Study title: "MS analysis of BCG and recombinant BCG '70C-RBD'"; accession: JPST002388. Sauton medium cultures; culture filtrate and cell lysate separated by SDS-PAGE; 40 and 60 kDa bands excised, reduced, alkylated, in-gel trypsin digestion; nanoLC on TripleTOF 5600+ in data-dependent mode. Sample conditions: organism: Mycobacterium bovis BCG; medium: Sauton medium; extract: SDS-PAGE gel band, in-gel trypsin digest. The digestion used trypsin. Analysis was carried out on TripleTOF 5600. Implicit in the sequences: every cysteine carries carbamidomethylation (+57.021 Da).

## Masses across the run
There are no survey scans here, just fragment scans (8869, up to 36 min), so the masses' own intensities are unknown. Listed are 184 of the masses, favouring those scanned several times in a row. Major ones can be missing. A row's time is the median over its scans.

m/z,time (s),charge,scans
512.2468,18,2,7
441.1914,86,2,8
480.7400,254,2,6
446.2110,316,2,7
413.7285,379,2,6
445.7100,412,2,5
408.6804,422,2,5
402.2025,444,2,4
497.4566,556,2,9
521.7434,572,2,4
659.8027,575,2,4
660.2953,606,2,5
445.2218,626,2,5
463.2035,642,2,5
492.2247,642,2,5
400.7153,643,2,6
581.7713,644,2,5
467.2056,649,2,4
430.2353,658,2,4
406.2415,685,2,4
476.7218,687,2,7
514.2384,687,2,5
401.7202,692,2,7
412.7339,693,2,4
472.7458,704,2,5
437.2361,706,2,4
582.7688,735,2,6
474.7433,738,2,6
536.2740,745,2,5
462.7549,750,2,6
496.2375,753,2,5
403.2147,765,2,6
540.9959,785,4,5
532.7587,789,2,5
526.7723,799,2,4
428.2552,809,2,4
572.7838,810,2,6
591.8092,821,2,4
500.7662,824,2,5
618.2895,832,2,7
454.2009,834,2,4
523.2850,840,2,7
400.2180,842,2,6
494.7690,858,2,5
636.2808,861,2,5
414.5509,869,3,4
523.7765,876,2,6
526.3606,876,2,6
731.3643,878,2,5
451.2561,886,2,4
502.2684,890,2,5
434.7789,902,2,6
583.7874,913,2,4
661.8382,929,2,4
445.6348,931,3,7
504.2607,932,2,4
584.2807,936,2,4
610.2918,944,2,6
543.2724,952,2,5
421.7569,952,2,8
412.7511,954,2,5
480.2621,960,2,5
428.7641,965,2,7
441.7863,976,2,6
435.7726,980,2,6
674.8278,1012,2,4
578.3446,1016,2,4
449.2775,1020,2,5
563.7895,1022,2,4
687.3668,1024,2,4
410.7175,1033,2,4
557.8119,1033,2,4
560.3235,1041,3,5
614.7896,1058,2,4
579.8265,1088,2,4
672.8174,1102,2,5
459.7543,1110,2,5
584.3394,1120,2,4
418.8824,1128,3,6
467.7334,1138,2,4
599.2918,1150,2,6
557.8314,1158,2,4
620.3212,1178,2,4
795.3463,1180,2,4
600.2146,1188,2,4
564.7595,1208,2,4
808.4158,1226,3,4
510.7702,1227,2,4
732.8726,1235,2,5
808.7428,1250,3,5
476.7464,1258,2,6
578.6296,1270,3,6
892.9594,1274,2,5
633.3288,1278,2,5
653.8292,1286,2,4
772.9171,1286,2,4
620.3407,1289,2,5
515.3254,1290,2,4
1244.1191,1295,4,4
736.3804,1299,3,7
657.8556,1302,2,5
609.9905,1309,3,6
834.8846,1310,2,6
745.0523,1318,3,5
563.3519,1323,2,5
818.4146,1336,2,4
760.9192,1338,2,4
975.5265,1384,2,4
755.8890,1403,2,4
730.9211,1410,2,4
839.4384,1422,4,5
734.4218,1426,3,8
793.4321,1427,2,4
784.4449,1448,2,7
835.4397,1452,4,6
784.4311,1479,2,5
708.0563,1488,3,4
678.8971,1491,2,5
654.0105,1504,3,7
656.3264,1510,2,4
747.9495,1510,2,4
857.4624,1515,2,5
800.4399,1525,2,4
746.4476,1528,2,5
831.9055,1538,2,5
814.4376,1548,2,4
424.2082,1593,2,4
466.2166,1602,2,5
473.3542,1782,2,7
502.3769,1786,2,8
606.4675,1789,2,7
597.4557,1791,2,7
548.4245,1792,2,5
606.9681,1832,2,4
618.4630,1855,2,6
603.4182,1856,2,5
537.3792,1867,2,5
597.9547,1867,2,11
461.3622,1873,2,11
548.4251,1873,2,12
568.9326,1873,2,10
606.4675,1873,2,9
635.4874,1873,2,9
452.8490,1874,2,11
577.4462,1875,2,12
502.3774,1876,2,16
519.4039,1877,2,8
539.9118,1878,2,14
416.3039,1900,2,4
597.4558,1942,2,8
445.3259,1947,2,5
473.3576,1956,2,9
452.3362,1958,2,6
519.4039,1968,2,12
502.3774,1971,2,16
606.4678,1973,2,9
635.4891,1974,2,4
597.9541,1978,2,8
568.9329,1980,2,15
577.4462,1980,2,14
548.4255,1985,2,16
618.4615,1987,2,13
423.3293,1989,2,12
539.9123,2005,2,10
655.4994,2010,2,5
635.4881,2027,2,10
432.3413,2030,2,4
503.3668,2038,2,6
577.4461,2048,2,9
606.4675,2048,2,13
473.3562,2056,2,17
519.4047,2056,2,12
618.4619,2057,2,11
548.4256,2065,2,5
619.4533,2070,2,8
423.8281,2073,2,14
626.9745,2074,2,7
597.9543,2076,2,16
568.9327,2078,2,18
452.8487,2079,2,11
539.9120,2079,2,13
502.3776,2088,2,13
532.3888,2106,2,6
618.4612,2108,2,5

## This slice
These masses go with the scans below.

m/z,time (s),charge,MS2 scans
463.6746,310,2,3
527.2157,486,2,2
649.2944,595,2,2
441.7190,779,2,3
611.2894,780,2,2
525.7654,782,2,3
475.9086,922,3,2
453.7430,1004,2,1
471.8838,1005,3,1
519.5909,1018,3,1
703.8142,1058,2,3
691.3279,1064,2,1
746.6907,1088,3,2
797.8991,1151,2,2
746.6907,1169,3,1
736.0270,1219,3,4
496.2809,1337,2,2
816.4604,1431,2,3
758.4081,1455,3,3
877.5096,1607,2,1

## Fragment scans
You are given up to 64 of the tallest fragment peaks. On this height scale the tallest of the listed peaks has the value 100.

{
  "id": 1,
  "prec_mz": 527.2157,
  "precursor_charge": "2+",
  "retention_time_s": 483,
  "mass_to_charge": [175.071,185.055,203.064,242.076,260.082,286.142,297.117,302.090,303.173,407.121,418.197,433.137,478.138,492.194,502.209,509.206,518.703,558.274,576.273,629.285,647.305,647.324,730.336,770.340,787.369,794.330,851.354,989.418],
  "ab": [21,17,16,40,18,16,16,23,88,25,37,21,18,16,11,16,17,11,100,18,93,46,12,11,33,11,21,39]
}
Top candidate: DSGM(ox)AGTDQR
ID confidence: 99%
Ion assignments:
a(2): 175.07
b(2)-H2O: 185.06
b(2): 203.06
b(3)-H2O: 242.08
b(3): 260.08
y(2): 303.17
b(4): 407.12
y(3): 418.20
parent-NH3^2+: 518.70
y(5): 576.27
y(6)-H2O: 629.29
y(6): 647.31
y(7)-CH4SO: 730.34
y(7): 794.33
y(8): 851.35

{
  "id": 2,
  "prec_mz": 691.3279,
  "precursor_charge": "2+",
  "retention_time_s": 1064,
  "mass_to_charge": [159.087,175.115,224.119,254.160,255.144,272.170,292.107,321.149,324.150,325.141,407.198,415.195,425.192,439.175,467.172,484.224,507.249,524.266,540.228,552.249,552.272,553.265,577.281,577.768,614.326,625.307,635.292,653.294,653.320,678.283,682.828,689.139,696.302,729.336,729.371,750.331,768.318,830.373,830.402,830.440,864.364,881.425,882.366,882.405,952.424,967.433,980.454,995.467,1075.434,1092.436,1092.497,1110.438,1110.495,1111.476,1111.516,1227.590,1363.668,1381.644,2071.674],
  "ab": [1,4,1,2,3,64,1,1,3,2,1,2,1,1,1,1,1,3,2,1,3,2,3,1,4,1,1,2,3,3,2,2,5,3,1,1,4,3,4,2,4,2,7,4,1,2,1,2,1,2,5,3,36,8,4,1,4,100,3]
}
Top candidate: IDWHTDLNDPR
ID confidence: 99%
Ion assignments:
y(2)-H2O: 254.16
y(2)-NH3: 255.14
y(2): 272.17
y(7)-NH3^2+: 407.20
b(3): 415.20
int(WHT): 425.19
int(DWH): 439.18
y(8)^2+: 484.22
b(4): 552.25
y(9)^2+: 577.28
y(5): 614.33
a(5): 625.31
b(5)-H2O: 635.29
b(5): 653.29
parent-NH3^2+: 682.83
b(6)-H2O: 750.33
b(6): 768.32
y(7): 830.40
b(7): 881.43
b(8): 995.47
b(9): 1110.50
parent: 1381.64

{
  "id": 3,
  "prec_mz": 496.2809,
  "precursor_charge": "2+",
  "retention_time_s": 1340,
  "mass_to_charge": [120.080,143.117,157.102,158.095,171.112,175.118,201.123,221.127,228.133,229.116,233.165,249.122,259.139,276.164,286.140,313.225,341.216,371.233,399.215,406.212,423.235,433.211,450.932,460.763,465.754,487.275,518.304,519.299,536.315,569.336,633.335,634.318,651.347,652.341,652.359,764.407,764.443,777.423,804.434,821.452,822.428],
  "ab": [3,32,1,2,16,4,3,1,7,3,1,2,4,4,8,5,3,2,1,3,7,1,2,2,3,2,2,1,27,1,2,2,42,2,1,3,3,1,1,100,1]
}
Top candidate: AVGIDLFTR
ID confidence: 99%
Ion assignments:
imm F: 120.08
a(2): 143.12
y(1)-NH3: 158.10
b(2): 171.11
y(1): 175.12
int(ID-CO): 201.12
int(FT-CO): 221.13
b(3): 228.13
int(ID): 229.12
int(FT): 249.12
y(2)-NH3: 259.14
y(2): 276.16
int(GID): 286.14
a(4): 313.23
b(4): 341.22
y(3)-NH3: 406.21
y(3): 423.24
y(8)^2+: 460.76
parent-H2O^2+: 487.28
y(4)-H2O: 518.30
y(4)-NH3: 519.30
y(4): 536.32
b(6): 569.34
y(5)-H2O: 633.34
y(5)-NH3: 634.32
y(5): 651.35
y(6): 764.44
y(7)-NH3: 804.43
y(7): 821.45

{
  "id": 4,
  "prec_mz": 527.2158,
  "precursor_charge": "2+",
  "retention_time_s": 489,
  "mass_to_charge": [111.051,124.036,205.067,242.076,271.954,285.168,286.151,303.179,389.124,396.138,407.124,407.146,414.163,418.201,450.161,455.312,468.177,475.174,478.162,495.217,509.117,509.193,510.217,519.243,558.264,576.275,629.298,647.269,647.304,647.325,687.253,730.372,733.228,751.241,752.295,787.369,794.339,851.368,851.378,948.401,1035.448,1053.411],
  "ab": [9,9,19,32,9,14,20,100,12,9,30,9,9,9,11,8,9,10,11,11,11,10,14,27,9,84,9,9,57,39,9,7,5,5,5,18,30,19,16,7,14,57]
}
Same precursor as scan 1 and at about the same time. Shared peaks include scan 1's b(4), y(2), y(3), y(5), y(6), y(7) and y(8).
Top candidate: DSGM(ox)AGTDQR
ID confidence: 99%
Ion assignments:
b(3)-H2O: 242.08
y(2)-H2O: 285.17
y(2)-NH3: 286.15
y(2): 303.18
b(4): 407.12
b(5)-CH4SO: 414.16
y(3): 418.20
b(5): 478.16
parent-CH4SO^2+: 495.22
y(4): 519.24
y(5)-H2O: 558.26
y(5): 576.28
y(6)-H2O: 629.30
y(6): 647.30
b(8)-CH4SO: 687.25
y(8)-CH4SO: 787.37
y(7): 794.34
y(8): 851.37

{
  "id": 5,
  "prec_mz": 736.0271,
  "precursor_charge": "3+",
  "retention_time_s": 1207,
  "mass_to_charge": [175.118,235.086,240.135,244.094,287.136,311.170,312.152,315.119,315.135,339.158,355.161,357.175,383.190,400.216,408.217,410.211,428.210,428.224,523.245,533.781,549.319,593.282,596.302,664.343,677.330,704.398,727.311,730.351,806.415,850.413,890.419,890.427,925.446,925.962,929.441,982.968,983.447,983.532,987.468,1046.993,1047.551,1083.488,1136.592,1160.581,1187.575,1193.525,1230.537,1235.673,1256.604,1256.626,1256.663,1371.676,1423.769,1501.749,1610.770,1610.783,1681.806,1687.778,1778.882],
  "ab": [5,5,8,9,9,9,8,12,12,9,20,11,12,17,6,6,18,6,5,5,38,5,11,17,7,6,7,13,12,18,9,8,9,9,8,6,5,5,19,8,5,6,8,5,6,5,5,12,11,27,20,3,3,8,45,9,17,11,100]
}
Top candidate: IGADAPAPAADPTAHWDGAVFR
ID confidence: 99%
Ion assignments:
y(1): 175.12
int(APA): 240.14
int(GAD): 244.09
int(APAA): 311.17
int(ADAP): 355.16
b(4): 357.18
a(5): 400.22
b(5)-H2O: 410.21
b(5): 428.21
y(5): 549.32
int(PTAHW): 593.28
b(7): 596.30
y(6): 664.34
y(12)-H2O^2+: 677.33
parent-NH3^3+: 730.35
y(7): 850.41
y(18)^2+: 925.45
y(19)^2+: 982.97
y(8): 987.47
y(21)^2+: 1046.99
y(11): 1256.63
y(15): 1610.77
y(16): 1681.81
y(17): 1778.88

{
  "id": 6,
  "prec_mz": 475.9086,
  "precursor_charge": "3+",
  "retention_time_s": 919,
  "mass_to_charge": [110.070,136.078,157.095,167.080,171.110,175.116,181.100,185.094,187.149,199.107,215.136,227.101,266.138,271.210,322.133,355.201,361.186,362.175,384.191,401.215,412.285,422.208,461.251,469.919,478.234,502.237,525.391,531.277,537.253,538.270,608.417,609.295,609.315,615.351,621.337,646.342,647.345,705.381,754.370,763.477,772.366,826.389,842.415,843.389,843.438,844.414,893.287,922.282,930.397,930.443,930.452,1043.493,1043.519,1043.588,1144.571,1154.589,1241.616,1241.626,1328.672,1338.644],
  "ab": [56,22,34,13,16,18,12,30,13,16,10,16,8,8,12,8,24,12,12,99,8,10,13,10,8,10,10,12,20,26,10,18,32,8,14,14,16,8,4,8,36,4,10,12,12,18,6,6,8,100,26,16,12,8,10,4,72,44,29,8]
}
Top candidate: PSPTLSAYAHPER
ID confidence: 99%
Ion assignments:
imm H: 110.07
imm Y: 136.08
a(2): 157.10
b(2)-H2O: 167.08
y(1): 175.12
b(2): 185.09
int(PT): 199.11
int(PE): 227.10
y(3)-NH3: 384.19
y(3): 401.22
y(7)^2+: 422.21
y(4): 538.27
y(5): 609.32
y(6)-H2O: 754.37
y(6): 772.37
y(7)-NH3: 826.39
y(8): 930.44
y(9): 1043.52
y(10): 1144.57
y(11): 1241.63
y(12): 1328.67

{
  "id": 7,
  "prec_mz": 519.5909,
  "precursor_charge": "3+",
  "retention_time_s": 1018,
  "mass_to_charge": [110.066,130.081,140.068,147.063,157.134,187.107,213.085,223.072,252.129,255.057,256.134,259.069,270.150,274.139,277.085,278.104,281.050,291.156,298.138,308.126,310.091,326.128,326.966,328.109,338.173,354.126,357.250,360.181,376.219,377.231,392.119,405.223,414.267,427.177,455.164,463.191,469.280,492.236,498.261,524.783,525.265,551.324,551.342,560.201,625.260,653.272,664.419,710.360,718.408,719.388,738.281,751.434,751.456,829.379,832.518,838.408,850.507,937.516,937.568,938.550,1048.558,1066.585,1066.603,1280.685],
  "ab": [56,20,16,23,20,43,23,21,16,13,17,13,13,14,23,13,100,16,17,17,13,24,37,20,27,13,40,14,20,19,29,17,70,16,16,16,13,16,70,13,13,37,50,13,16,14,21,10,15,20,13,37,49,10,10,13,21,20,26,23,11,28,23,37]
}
Top candidate: M(ox)EDVESVSLHGPLK
ID confidence: 99%
Ion assignments:
b(2)-CH4SO: 213.09
int(SVS): 274.14
b(2): 277.09
y(3): 357.25
y(7)^2+: 376.22
b(3): 392.12
int(LHGP): 405.22
y(4): 414.27
y(9)^2+: 469.28
parent-CH4SO^3+: 498.26
y(10)-H2O^2+: 524.78
y(5): 551.32
y(6): 664.42
y(7): 751.46
y(8)-H2O: 832.52
y(8): 850.51
y(10)-H2O: 1048.56
y(10): 1066.59
y(12): 1280.69

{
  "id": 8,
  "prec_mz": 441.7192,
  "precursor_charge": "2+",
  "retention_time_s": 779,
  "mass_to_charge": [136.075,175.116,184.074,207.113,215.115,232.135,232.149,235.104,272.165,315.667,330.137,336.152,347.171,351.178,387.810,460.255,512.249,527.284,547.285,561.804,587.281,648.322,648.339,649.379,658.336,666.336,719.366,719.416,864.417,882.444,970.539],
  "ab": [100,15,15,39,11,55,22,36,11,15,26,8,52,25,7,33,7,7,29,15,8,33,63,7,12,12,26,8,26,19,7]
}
Top candidate: YATSIDGR
ID confidence: 99%
Ion assignments:
imm Y: 136.08
y(1): 175.12
a(2): 207.11
y(2)-NH3: 215.12
b(2): 235.10
y(6)-H2O^2+: 315.67
y(3)-NH3: 330.14
b(3): 336.15
y(3): 347.17
y(7)-H2O^2+: 351.18
y(4): 460.26
y(5): 547.29
y(6): 648.34
y(7): 719.37

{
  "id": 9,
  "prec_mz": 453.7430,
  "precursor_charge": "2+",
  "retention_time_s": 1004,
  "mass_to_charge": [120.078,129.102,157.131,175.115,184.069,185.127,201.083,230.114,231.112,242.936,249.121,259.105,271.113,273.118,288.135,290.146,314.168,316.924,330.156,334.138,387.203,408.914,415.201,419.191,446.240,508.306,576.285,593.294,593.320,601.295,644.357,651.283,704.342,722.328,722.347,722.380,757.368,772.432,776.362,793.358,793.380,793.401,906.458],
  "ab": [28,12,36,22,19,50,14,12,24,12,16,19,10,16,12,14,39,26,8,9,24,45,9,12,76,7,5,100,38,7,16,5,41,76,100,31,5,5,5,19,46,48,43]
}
Top candidate: LEAFRDR
ID confidence: 60%
Close rivals: LAEFRDR 25%
The peaks leave doubt about the order of one residue pair.
Ion assignments (top candidate):
imm F: 120.08
y(2)-NH3: 273.12
y(2): 290.15
b(3): 314.17
y(3): 446.24
y(4)-NH3: 576.29
y(4): 593.32
y(6)-NH3: 776.36
y(6): 793.40

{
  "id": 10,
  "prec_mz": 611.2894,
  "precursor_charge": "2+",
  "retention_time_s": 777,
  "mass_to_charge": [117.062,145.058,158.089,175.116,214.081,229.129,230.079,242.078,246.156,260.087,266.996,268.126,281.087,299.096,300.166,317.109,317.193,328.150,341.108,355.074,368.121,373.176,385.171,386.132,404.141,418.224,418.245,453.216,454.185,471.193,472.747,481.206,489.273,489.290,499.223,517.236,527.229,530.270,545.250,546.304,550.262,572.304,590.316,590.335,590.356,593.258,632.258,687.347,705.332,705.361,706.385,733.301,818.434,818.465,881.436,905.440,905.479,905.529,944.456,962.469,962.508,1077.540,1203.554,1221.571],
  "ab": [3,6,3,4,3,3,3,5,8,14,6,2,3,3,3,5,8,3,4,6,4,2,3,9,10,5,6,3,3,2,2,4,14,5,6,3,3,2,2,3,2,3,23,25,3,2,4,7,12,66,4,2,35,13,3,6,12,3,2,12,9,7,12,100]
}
Top candidate: SGDGSLDTATAAR
ID confidence: 99%
Ion assignments:
y(1): 175.12
y(2)-NH3: 229.13
int(GDG): 230.08
b(3)-H2O: 242.08
y(2): 246.16
b(3): 260.09
b(4)-H2O: 299.10
y(3)-NH3: 300.17
b(4): 317.11
y(3): 317.19
b(5)-H2O: 386.13
b(5): 404.14
y(4): 418.25
y(10)-H2O^2+: 472.75
y(5): 489.27
b(6)-H2O: 499.22
y(6)-H2O: 572.30
y(6): 590.34
b(7): 632.26
y(7)-H2O: 687.35
y(7): 705.36
b(8): 733.30
y(8): 818.43
y(9): 905.48
y(10): 962.51
parent: 1221.57

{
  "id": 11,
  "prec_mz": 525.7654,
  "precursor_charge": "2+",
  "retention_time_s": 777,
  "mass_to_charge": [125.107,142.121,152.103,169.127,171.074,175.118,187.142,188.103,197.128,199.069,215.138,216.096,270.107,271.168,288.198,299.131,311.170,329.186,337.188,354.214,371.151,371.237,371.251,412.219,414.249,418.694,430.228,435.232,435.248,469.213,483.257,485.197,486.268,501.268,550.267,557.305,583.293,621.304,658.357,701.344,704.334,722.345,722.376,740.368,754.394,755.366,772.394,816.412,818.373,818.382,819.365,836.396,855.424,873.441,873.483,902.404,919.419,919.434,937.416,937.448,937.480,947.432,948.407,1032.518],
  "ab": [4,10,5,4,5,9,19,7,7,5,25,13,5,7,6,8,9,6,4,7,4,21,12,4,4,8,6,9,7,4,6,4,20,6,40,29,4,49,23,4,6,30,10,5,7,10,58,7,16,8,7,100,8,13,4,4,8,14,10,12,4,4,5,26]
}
Top candidate: LTNTADM(ox)IR
ID confidence: 99%
Ion assignments:
y(1): 175.12
a(2): 187.14
int(TN-CO): 188.10
b(2)-H2O: 197.13
b(2): 215.14
int(TN): 216.10
y(2): 288.20
b(3)-H2O: 311.17
b(3): 329.19
y(3)-CH4SO: 371.24
b(4)-H2O: 412.22
y(7)^2+: 418.69
b(4): 430.23
y(3): 435.23
b(5)-H2O: 483.26
y(4)-CH4SO: 486.27
b(5): 501.27
y(4): 550.27
y(5)-CH4SO: 557.31
y(5): 621.30
y(6)-H2O: 704.33
y(6): 722.35
y(7)-CH4SO: 772.39
y(7)-H2O: 818.38
y(7)-NH3: 819.37
y(7): 836.40
y(8)-CH4SO: 873.44
y(8)-H2O: 919.43
y(8): 937.45

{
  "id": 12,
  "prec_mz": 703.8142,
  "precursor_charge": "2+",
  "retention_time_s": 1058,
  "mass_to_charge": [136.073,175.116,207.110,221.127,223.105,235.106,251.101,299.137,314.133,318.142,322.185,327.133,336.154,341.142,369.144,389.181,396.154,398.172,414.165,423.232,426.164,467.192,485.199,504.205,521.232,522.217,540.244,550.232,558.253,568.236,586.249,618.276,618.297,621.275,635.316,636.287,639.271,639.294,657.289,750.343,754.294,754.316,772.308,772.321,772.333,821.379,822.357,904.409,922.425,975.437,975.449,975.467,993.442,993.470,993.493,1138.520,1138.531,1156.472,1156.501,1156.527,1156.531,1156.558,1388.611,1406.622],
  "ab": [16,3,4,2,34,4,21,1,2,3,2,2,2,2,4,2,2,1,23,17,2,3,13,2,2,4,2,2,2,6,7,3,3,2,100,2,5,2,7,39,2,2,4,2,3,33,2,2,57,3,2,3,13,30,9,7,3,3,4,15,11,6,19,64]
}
Top candidate: SYYATADPDTFR
ID confidence: 99%
Ion assignments:
imm Y: 136.07
y(1): 175.12
int(YA-CO): 207.11
a(2): 223.11
int(YA): 235.11
b(2): 251.10
int(YY-CO): 299.14
int(PDT): 314.13
int(YAT-H2O): 318.14
y(2): 322.19
int(YY): 327.13
int(YAT): 336.15
b(3)-H2O: 396.15
int(YYA): 398.17
b(3): 414.17
y(3): 423.23
b(4)-H2O: 467.19
b(4): 485.20
y(4)-NH3: 521.23
a(5): 558.25
b(5)-H2O: 568.24
b(5): 586.25
y(5)-NH3: 618.30
y(5): 635.32
b(6)-H2O: 639.27
b(6): 657.29
y(6): 750.34
b(7)-H2O: 754.29
b(7): 772.32
y(7): 821.38
y(8)-H2O: 904.41
y(8): 922.43
y(9)-H2O: 975.45
y(9): 993.47
y(10)-H2O: 1138.52
y(10): 1156.53
parent: 1406.62

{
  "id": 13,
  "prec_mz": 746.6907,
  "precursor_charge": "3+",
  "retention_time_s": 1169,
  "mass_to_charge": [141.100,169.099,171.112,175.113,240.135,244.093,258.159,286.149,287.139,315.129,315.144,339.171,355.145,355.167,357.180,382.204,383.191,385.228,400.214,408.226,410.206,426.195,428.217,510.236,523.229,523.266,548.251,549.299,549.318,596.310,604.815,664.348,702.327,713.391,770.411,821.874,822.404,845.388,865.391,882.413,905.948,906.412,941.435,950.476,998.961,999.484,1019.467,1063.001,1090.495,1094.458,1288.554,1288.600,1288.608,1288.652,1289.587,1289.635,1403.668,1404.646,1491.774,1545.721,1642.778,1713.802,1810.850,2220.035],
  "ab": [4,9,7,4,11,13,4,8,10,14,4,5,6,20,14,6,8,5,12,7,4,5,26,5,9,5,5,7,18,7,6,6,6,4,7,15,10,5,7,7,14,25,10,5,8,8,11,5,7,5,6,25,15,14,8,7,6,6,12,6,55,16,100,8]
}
Compared with scan 5, this peptide measures about 31.99 Da heavier. Shared peaks include that scan's b(4), b(5), b(7), y(5) and y(6). Shifted by that mass: scan 5's y(7) to 882.41, y(8) to 1019.47, y(11) to 1288.61, y(15) to 1642.78, y(16) to 1713.80.
Top candidate: IGADAPAPAADPTAHW(diox)DGAVFR
ID confidence: 90%
Ion assignments:
int(AP): 169.10
b(2): 171.11
int(APA): 240.14
int(GAD): 244.09
int(GADA): 315.13
b(4)-H2O: 339.17
b(4): 357.18
int(PAPAA): 408.23
b(5)-H2O: 410.21
b(5): 428.22
y(8)^2+: 510.24
y(5): 549.32
b(7): 596.31
y(6): 664.35
y(12)^2+: 702.33
y(15)^2+: 821.87
b(17)^2+: 845.39
y(7)-NH3: 865.39
y(7): 882.41
y(18)^2+: 941.44
b(11): 950.48
y(19)^2+: 998.96
y(8): 1019.47
y(21)^2+: 1063.00
y(9): 1090.50
y(11): 1288.61
y(14): 1545.72
y(15): 1642.78
y(16): 1713.80
y(17): 1810.85

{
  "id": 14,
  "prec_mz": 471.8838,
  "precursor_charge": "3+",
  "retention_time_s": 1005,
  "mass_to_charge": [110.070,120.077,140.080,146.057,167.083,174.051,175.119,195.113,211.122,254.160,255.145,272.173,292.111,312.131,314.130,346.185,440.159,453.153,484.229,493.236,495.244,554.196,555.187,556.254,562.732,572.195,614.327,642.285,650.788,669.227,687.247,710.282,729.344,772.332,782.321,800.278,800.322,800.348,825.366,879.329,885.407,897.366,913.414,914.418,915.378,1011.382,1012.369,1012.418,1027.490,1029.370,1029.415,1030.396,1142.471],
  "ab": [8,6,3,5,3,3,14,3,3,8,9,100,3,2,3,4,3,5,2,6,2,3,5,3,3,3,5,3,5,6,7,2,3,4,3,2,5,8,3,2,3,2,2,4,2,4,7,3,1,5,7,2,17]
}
Against scan 2, this peptide measures about 31.99 Da heavier. Recurring here: scan 2's y(2), y(5) and y(8)^2+. Moved by the same mass: that scan's b(6) to 800.32, b(7) to 913.41, b(9) to 1142.47.
Top candidate: IDW(diox)HTDLNDPR
ID confidence: 85%
Ion assignments:
imm H: 110.07
y(1): 175.12
y(2)-H2O: 254.16
y(2)-NH3: 255.15
y(2): 272.17
y(8)^2+: 484.23
b(9)-H2O^2+: 562.73
y(5): 614.33
y(10)^2+: 650.79
y(6): 729.34
a(6): 772.33
b(6)-H2O: 782.32
b(6): 800.32
a(7): 885.41
b(7): 913.41
b(9): 1142.47

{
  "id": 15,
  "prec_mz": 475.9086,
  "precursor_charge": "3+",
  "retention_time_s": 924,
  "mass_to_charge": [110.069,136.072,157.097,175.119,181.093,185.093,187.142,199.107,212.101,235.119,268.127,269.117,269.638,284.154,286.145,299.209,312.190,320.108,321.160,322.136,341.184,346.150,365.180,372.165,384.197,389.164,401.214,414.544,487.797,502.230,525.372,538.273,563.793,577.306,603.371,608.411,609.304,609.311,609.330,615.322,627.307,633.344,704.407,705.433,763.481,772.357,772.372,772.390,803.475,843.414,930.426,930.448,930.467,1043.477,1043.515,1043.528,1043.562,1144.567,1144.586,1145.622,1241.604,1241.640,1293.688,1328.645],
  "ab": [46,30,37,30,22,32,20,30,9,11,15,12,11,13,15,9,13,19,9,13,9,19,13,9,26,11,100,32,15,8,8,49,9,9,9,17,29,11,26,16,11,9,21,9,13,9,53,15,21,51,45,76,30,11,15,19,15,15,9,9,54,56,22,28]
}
Same precursor as scan 6 and at about the same time. Recurring here: that scan's y(4), y(5), y(6), y(8), y(9), y(10), y(11) and y(12).
Top candidate: PSPTLSAYAHPER
ID confidence: 99%
Ion assignments:
imm H: 110.07
a(2): 157.10
y(1): 175.12
b(2): 185.09
int(PT): 199.11
int(HP): 235.12
y(4)^2+: 269.64
int(PTL): 312.19
b(4)-H2O: 365.18
int(YAH): 372.17
y(3): 401.21
y(11)^3+: 414.54
y(4): 538.27
y(10)-H2O^2+: 563.79
y(5): 609.31
y(6): 772.37
y(7): 843.41
y(8): 930.45
y(9): 1043.53
y(10): 1144.57
y(11): 1241.64
y(12): 1328.65

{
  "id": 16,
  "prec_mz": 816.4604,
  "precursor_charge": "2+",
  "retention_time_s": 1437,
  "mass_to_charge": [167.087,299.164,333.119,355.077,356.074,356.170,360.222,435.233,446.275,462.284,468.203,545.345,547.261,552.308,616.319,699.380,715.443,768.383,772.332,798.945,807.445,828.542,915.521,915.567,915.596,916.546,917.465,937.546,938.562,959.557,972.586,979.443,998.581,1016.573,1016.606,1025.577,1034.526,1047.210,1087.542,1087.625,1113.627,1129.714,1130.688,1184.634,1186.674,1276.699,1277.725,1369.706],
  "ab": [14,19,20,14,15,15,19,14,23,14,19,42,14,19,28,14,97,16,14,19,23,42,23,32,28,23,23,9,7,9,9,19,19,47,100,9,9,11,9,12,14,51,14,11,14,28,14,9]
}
Top candidate: GLGQM(ox)LTSIGIVSLAR
ID confidence: 90%
Ion assignments:
y(4): 446.28
y(5): 545.35
b(6): 616.32
y(7): 715.44
parent-H2O^2+: 807.45
y(8): 828.54
y(9): 915.57
b(9): 917.47
y(10)-H2O: 998.58
y(10): 1016.61
y(11): 1129.71
b(12): 1186.67

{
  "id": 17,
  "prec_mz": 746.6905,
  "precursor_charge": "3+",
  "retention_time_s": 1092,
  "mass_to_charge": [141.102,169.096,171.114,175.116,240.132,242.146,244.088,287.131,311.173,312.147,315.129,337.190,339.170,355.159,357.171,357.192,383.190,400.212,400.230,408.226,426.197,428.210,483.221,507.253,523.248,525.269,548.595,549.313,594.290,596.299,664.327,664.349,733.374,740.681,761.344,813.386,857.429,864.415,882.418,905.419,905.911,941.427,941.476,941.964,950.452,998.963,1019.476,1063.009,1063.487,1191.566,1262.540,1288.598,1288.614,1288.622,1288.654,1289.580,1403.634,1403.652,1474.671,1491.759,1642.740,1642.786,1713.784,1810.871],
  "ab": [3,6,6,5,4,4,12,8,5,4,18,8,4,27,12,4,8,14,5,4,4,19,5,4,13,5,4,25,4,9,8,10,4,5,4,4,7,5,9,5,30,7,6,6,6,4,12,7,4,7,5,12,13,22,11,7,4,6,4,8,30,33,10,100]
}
Same precursor as scan 13. Shared peaks include that scan's y(6), y(7), y(8), y(11), y(16), y(17), y(19)^2+ and y(21)^2+.
Top candidate: IGADAPAPAADPTAHW(diox)DGAVFR
ID confidence: 90%
Ion assignments:
int(AP-CO): 141.10
int(AP): 169.10
b(2): 171.11
y(1): 175.12
int(APA): 240.13
b(3): 242.15
int(APAA): 311.17
int(GADA): 315.13
int(APAP): 337.19
b(4)-H2O: 339.17
int(ADAP): 355.16
b(4): 357.17
int(PAPAA): 408.23
b(5): 428.21
b(6)-H2O: 507.25
int(PAPAAD): 523.25
b(6): 525.27
y(5): 549.31
b(7): 596.30
y(6): 664.35
parent-H2O^3+: 740.68
y(15)-NH3^2+: 813.39
y(7)-H2O: 864.42
y(7): 882.42
b(11): 950.45
y(19)^2+: 998.96
y(8): 1019.48
y(21)^2+: 1063.01
y(10): 1191.57
y(11): 1288.61
y(12): 1403.63
y(13): 1474.67
y(15): 1642.74
y(16): 1713.78
y(17): 1810.87

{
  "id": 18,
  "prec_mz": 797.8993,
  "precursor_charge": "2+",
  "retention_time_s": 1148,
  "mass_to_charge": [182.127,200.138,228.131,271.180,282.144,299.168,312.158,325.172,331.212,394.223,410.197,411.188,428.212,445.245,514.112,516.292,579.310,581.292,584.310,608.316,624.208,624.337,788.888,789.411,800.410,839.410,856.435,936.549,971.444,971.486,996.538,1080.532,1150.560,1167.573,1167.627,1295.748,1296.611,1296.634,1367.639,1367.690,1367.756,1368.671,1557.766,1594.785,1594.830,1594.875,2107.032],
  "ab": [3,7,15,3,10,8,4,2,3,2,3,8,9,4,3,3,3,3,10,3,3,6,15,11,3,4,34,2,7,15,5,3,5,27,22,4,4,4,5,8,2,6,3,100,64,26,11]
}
Top candidate: QVAEPVDGPWANGVR
ID confidence: 99%
Ion assignments:
a(2): 200.14
b(2): 228.13
a(3): 271.18
b(3)-NH3: 282.14
b(3): 299.17
int(PVD): 312.16
y(3): 331.21
b(4)-H2O: 410.20
b(4)-NH3: 411.19
b(4): 428.21
y(4): 445.25
y(5): 516.29
y(11)^2+: 584.31
b(6): 624.34
parent-H2O^2+: 788.89
y(8)-NH3: 839.41
y(8): 856.44
y(9): 971.49
b(11): 1150.56
y(11): 1167.57
y(12): 1296.63
y(13): 1367.69

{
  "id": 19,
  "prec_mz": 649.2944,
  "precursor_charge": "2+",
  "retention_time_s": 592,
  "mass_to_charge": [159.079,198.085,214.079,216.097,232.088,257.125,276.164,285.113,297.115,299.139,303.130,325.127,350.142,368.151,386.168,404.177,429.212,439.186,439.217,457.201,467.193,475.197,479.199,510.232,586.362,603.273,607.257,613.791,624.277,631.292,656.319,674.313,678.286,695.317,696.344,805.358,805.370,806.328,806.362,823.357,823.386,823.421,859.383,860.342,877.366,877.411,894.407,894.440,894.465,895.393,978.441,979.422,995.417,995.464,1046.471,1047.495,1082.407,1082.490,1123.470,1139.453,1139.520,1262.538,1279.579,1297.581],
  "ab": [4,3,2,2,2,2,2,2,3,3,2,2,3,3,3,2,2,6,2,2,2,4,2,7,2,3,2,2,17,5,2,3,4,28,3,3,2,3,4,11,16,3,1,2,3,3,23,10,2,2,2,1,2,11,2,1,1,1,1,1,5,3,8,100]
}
Top candidate: ASGSTAQANAM(diox)TR
ID confidence: 90%
Ion assignments:
b(2): 159.08
b(3)-H2O: 198.09
b(3): 216.10
int(ANA): 257.13
y(2): 276.16
b(4): 303.13
b(5)-H2O: 386.17
b(5): 404.18
b(6)-H2O: 457.20
y(4): 510.23
b(7): 603.27
y(5)-NH3: 607.26
y(5): 624.28
b(8): 674.31
y(6)-NH3: 678.29
y(6): 695.32
y(7)-H2O: 805.36
y(7)-NH3: 806.36
y(7): 823.39
b(10): 859.38
y(8)-NH3: 877.37
y(8): 894.41
y(9)-NH3: 978.44
y(9): 995.46
y(10): 1082.49
b(12): 1123.47
y(11): 1139.52
parent: 1297.58

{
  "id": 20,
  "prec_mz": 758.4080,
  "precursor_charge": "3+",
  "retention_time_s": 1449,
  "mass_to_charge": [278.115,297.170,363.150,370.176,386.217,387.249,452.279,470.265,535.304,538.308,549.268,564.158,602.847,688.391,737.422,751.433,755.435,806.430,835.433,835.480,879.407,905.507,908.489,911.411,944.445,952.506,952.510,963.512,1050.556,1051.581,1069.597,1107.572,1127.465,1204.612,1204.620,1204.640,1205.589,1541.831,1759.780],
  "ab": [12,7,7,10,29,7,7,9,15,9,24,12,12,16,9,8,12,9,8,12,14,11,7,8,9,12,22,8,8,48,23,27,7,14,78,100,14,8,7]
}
Top candidate: LLDQITAQSVPGSQFATEVLR
ID confidence: 90%
Ion assignments:
int(PGSQ): 370.18
b(4): 470.27
y(6): 688.39
b(7)-H2O: 737.42
b(7): 755.44
y(7): 835.48
b(9)-H2O: 952.51
y(8): 963.51
y(9): 1050.56
b(10)-H2O: 1051.58
b(10): 1069.60
y(10): 1107.57
y(11): 1204.64

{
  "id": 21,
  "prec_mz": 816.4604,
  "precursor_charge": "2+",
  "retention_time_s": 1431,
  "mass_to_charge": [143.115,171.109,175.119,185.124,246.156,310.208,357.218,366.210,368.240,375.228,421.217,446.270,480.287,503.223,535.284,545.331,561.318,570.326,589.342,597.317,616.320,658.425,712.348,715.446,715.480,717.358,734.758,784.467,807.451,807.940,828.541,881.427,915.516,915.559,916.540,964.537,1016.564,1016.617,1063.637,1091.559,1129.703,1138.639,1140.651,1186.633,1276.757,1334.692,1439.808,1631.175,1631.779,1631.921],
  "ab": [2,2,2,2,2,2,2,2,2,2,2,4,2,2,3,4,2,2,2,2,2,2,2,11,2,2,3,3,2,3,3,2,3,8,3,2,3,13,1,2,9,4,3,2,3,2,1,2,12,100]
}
Same precursor as scan 16 and at about the same time. The peaks in common include scan 16's b(6), y(4), y(7), y(8), y(9), y(10) and y(11).
Top candidate: GLGQM(ox)LTSIGIVSLAR
ID confidence: 99%
Ion assignments:
a(2): 143.12
b(2): 171.11
y(1): 175.12
y(2): 246.16
y(4): 446.27
b(5): 503.22
y(5): 545.33
b(6): 616.32
y(6): 658.43
y(7): 715.45
b(7): 717.36
parent-CH4SO^2+: 784.47
parent-H2O^2+: 807.45
parent-NH3^2+: 807.94
y(8): 828.54
y(9): 915.56
y(10): 1016.62
y(11): 1129.70
b(12): 1186.63
b(15)-H2O: 1439.81
parent: 1631.92

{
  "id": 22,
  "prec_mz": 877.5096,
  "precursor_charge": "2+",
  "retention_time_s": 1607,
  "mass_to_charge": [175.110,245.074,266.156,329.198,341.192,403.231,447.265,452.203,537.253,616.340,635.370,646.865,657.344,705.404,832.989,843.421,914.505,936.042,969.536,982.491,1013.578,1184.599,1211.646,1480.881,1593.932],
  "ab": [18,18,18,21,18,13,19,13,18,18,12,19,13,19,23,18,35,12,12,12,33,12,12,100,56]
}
Top candidate: VAQIFGVQAVPTVVALAA
ID confidence: 80%
Ion assignments:
b(6): 616.34
b(9): 914.51
b(10): 1013.58
b(16): 1593.93

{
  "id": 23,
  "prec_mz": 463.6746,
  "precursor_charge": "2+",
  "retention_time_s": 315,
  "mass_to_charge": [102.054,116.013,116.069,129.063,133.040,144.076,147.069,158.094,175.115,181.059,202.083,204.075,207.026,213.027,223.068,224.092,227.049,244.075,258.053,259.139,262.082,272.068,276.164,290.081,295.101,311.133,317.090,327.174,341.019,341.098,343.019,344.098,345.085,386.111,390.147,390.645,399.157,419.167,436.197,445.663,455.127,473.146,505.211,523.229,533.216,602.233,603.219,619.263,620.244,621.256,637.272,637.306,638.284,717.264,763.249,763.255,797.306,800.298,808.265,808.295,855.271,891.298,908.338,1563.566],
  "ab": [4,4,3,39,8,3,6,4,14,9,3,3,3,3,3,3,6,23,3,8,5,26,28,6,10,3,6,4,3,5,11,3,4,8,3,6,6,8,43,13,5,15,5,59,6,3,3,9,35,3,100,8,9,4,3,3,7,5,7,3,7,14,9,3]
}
Top candidate: ECNSCTR
ID confidence: 99%
Ion assignments:
a(1): 102.05
y(1)-NH3: 158.09
y(1): 175.12
int(NS): 202.08
y(2)-NH3: 259.14
a(2): 262.08
b(2)-H2O: 272.07
y(2): 276.16
b(2): 290.08
b(3)-H2O: 386.11
y(6)-H2O^2+: 390.15
y(6)-NH3^2+: 390.65
y(6)^2+: 399.16
y(3)-NH3: 419.17
y(3): 436.20
b(4)-H2O: 473.15
y(4)-H2O: 505.21
y(4): 523.23
y(5)-H2O: 619.26
y(5)-NH3: 620.24
y(5): 637.27
y(6): 797.31

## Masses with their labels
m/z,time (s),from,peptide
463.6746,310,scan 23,ECNSCTR
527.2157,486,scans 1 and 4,DSGM(ox)AGTDQR
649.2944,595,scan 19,ASGSTAQANAM(diox)TR
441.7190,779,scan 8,YATSIDGR
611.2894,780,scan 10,SGDGSLDTATAAR
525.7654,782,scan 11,LTNTADM(ox)IR
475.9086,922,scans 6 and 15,PSPTLSAYAHPER
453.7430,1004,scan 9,LEAFRDR (uncertain)
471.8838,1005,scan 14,IDW(diox)HTDLNDPR
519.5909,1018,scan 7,M(ox)EDVESVSLHGPLK
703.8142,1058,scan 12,SYYATADPDTFR
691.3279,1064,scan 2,IDWHTDLNDPR
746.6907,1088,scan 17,IGADAPAPAADPTAHW(diox)DGAVFR
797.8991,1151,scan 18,QVAEPVDGPWANGVR
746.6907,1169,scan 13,IGADAPAPAADPTAHW(diox)DGAVFR
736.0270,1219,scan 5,IGADAPAPAADPTAHWDGAVFR
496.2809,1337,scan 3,AVGIDLFTR
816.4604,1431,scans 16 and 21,GLGQM(ox)LTSIGIVSLAR
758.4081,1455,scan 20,LLDQITAQSVPGSQFATEVLR
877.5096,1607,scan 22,VAQIFGVQAVPTVVALAA (uncertain)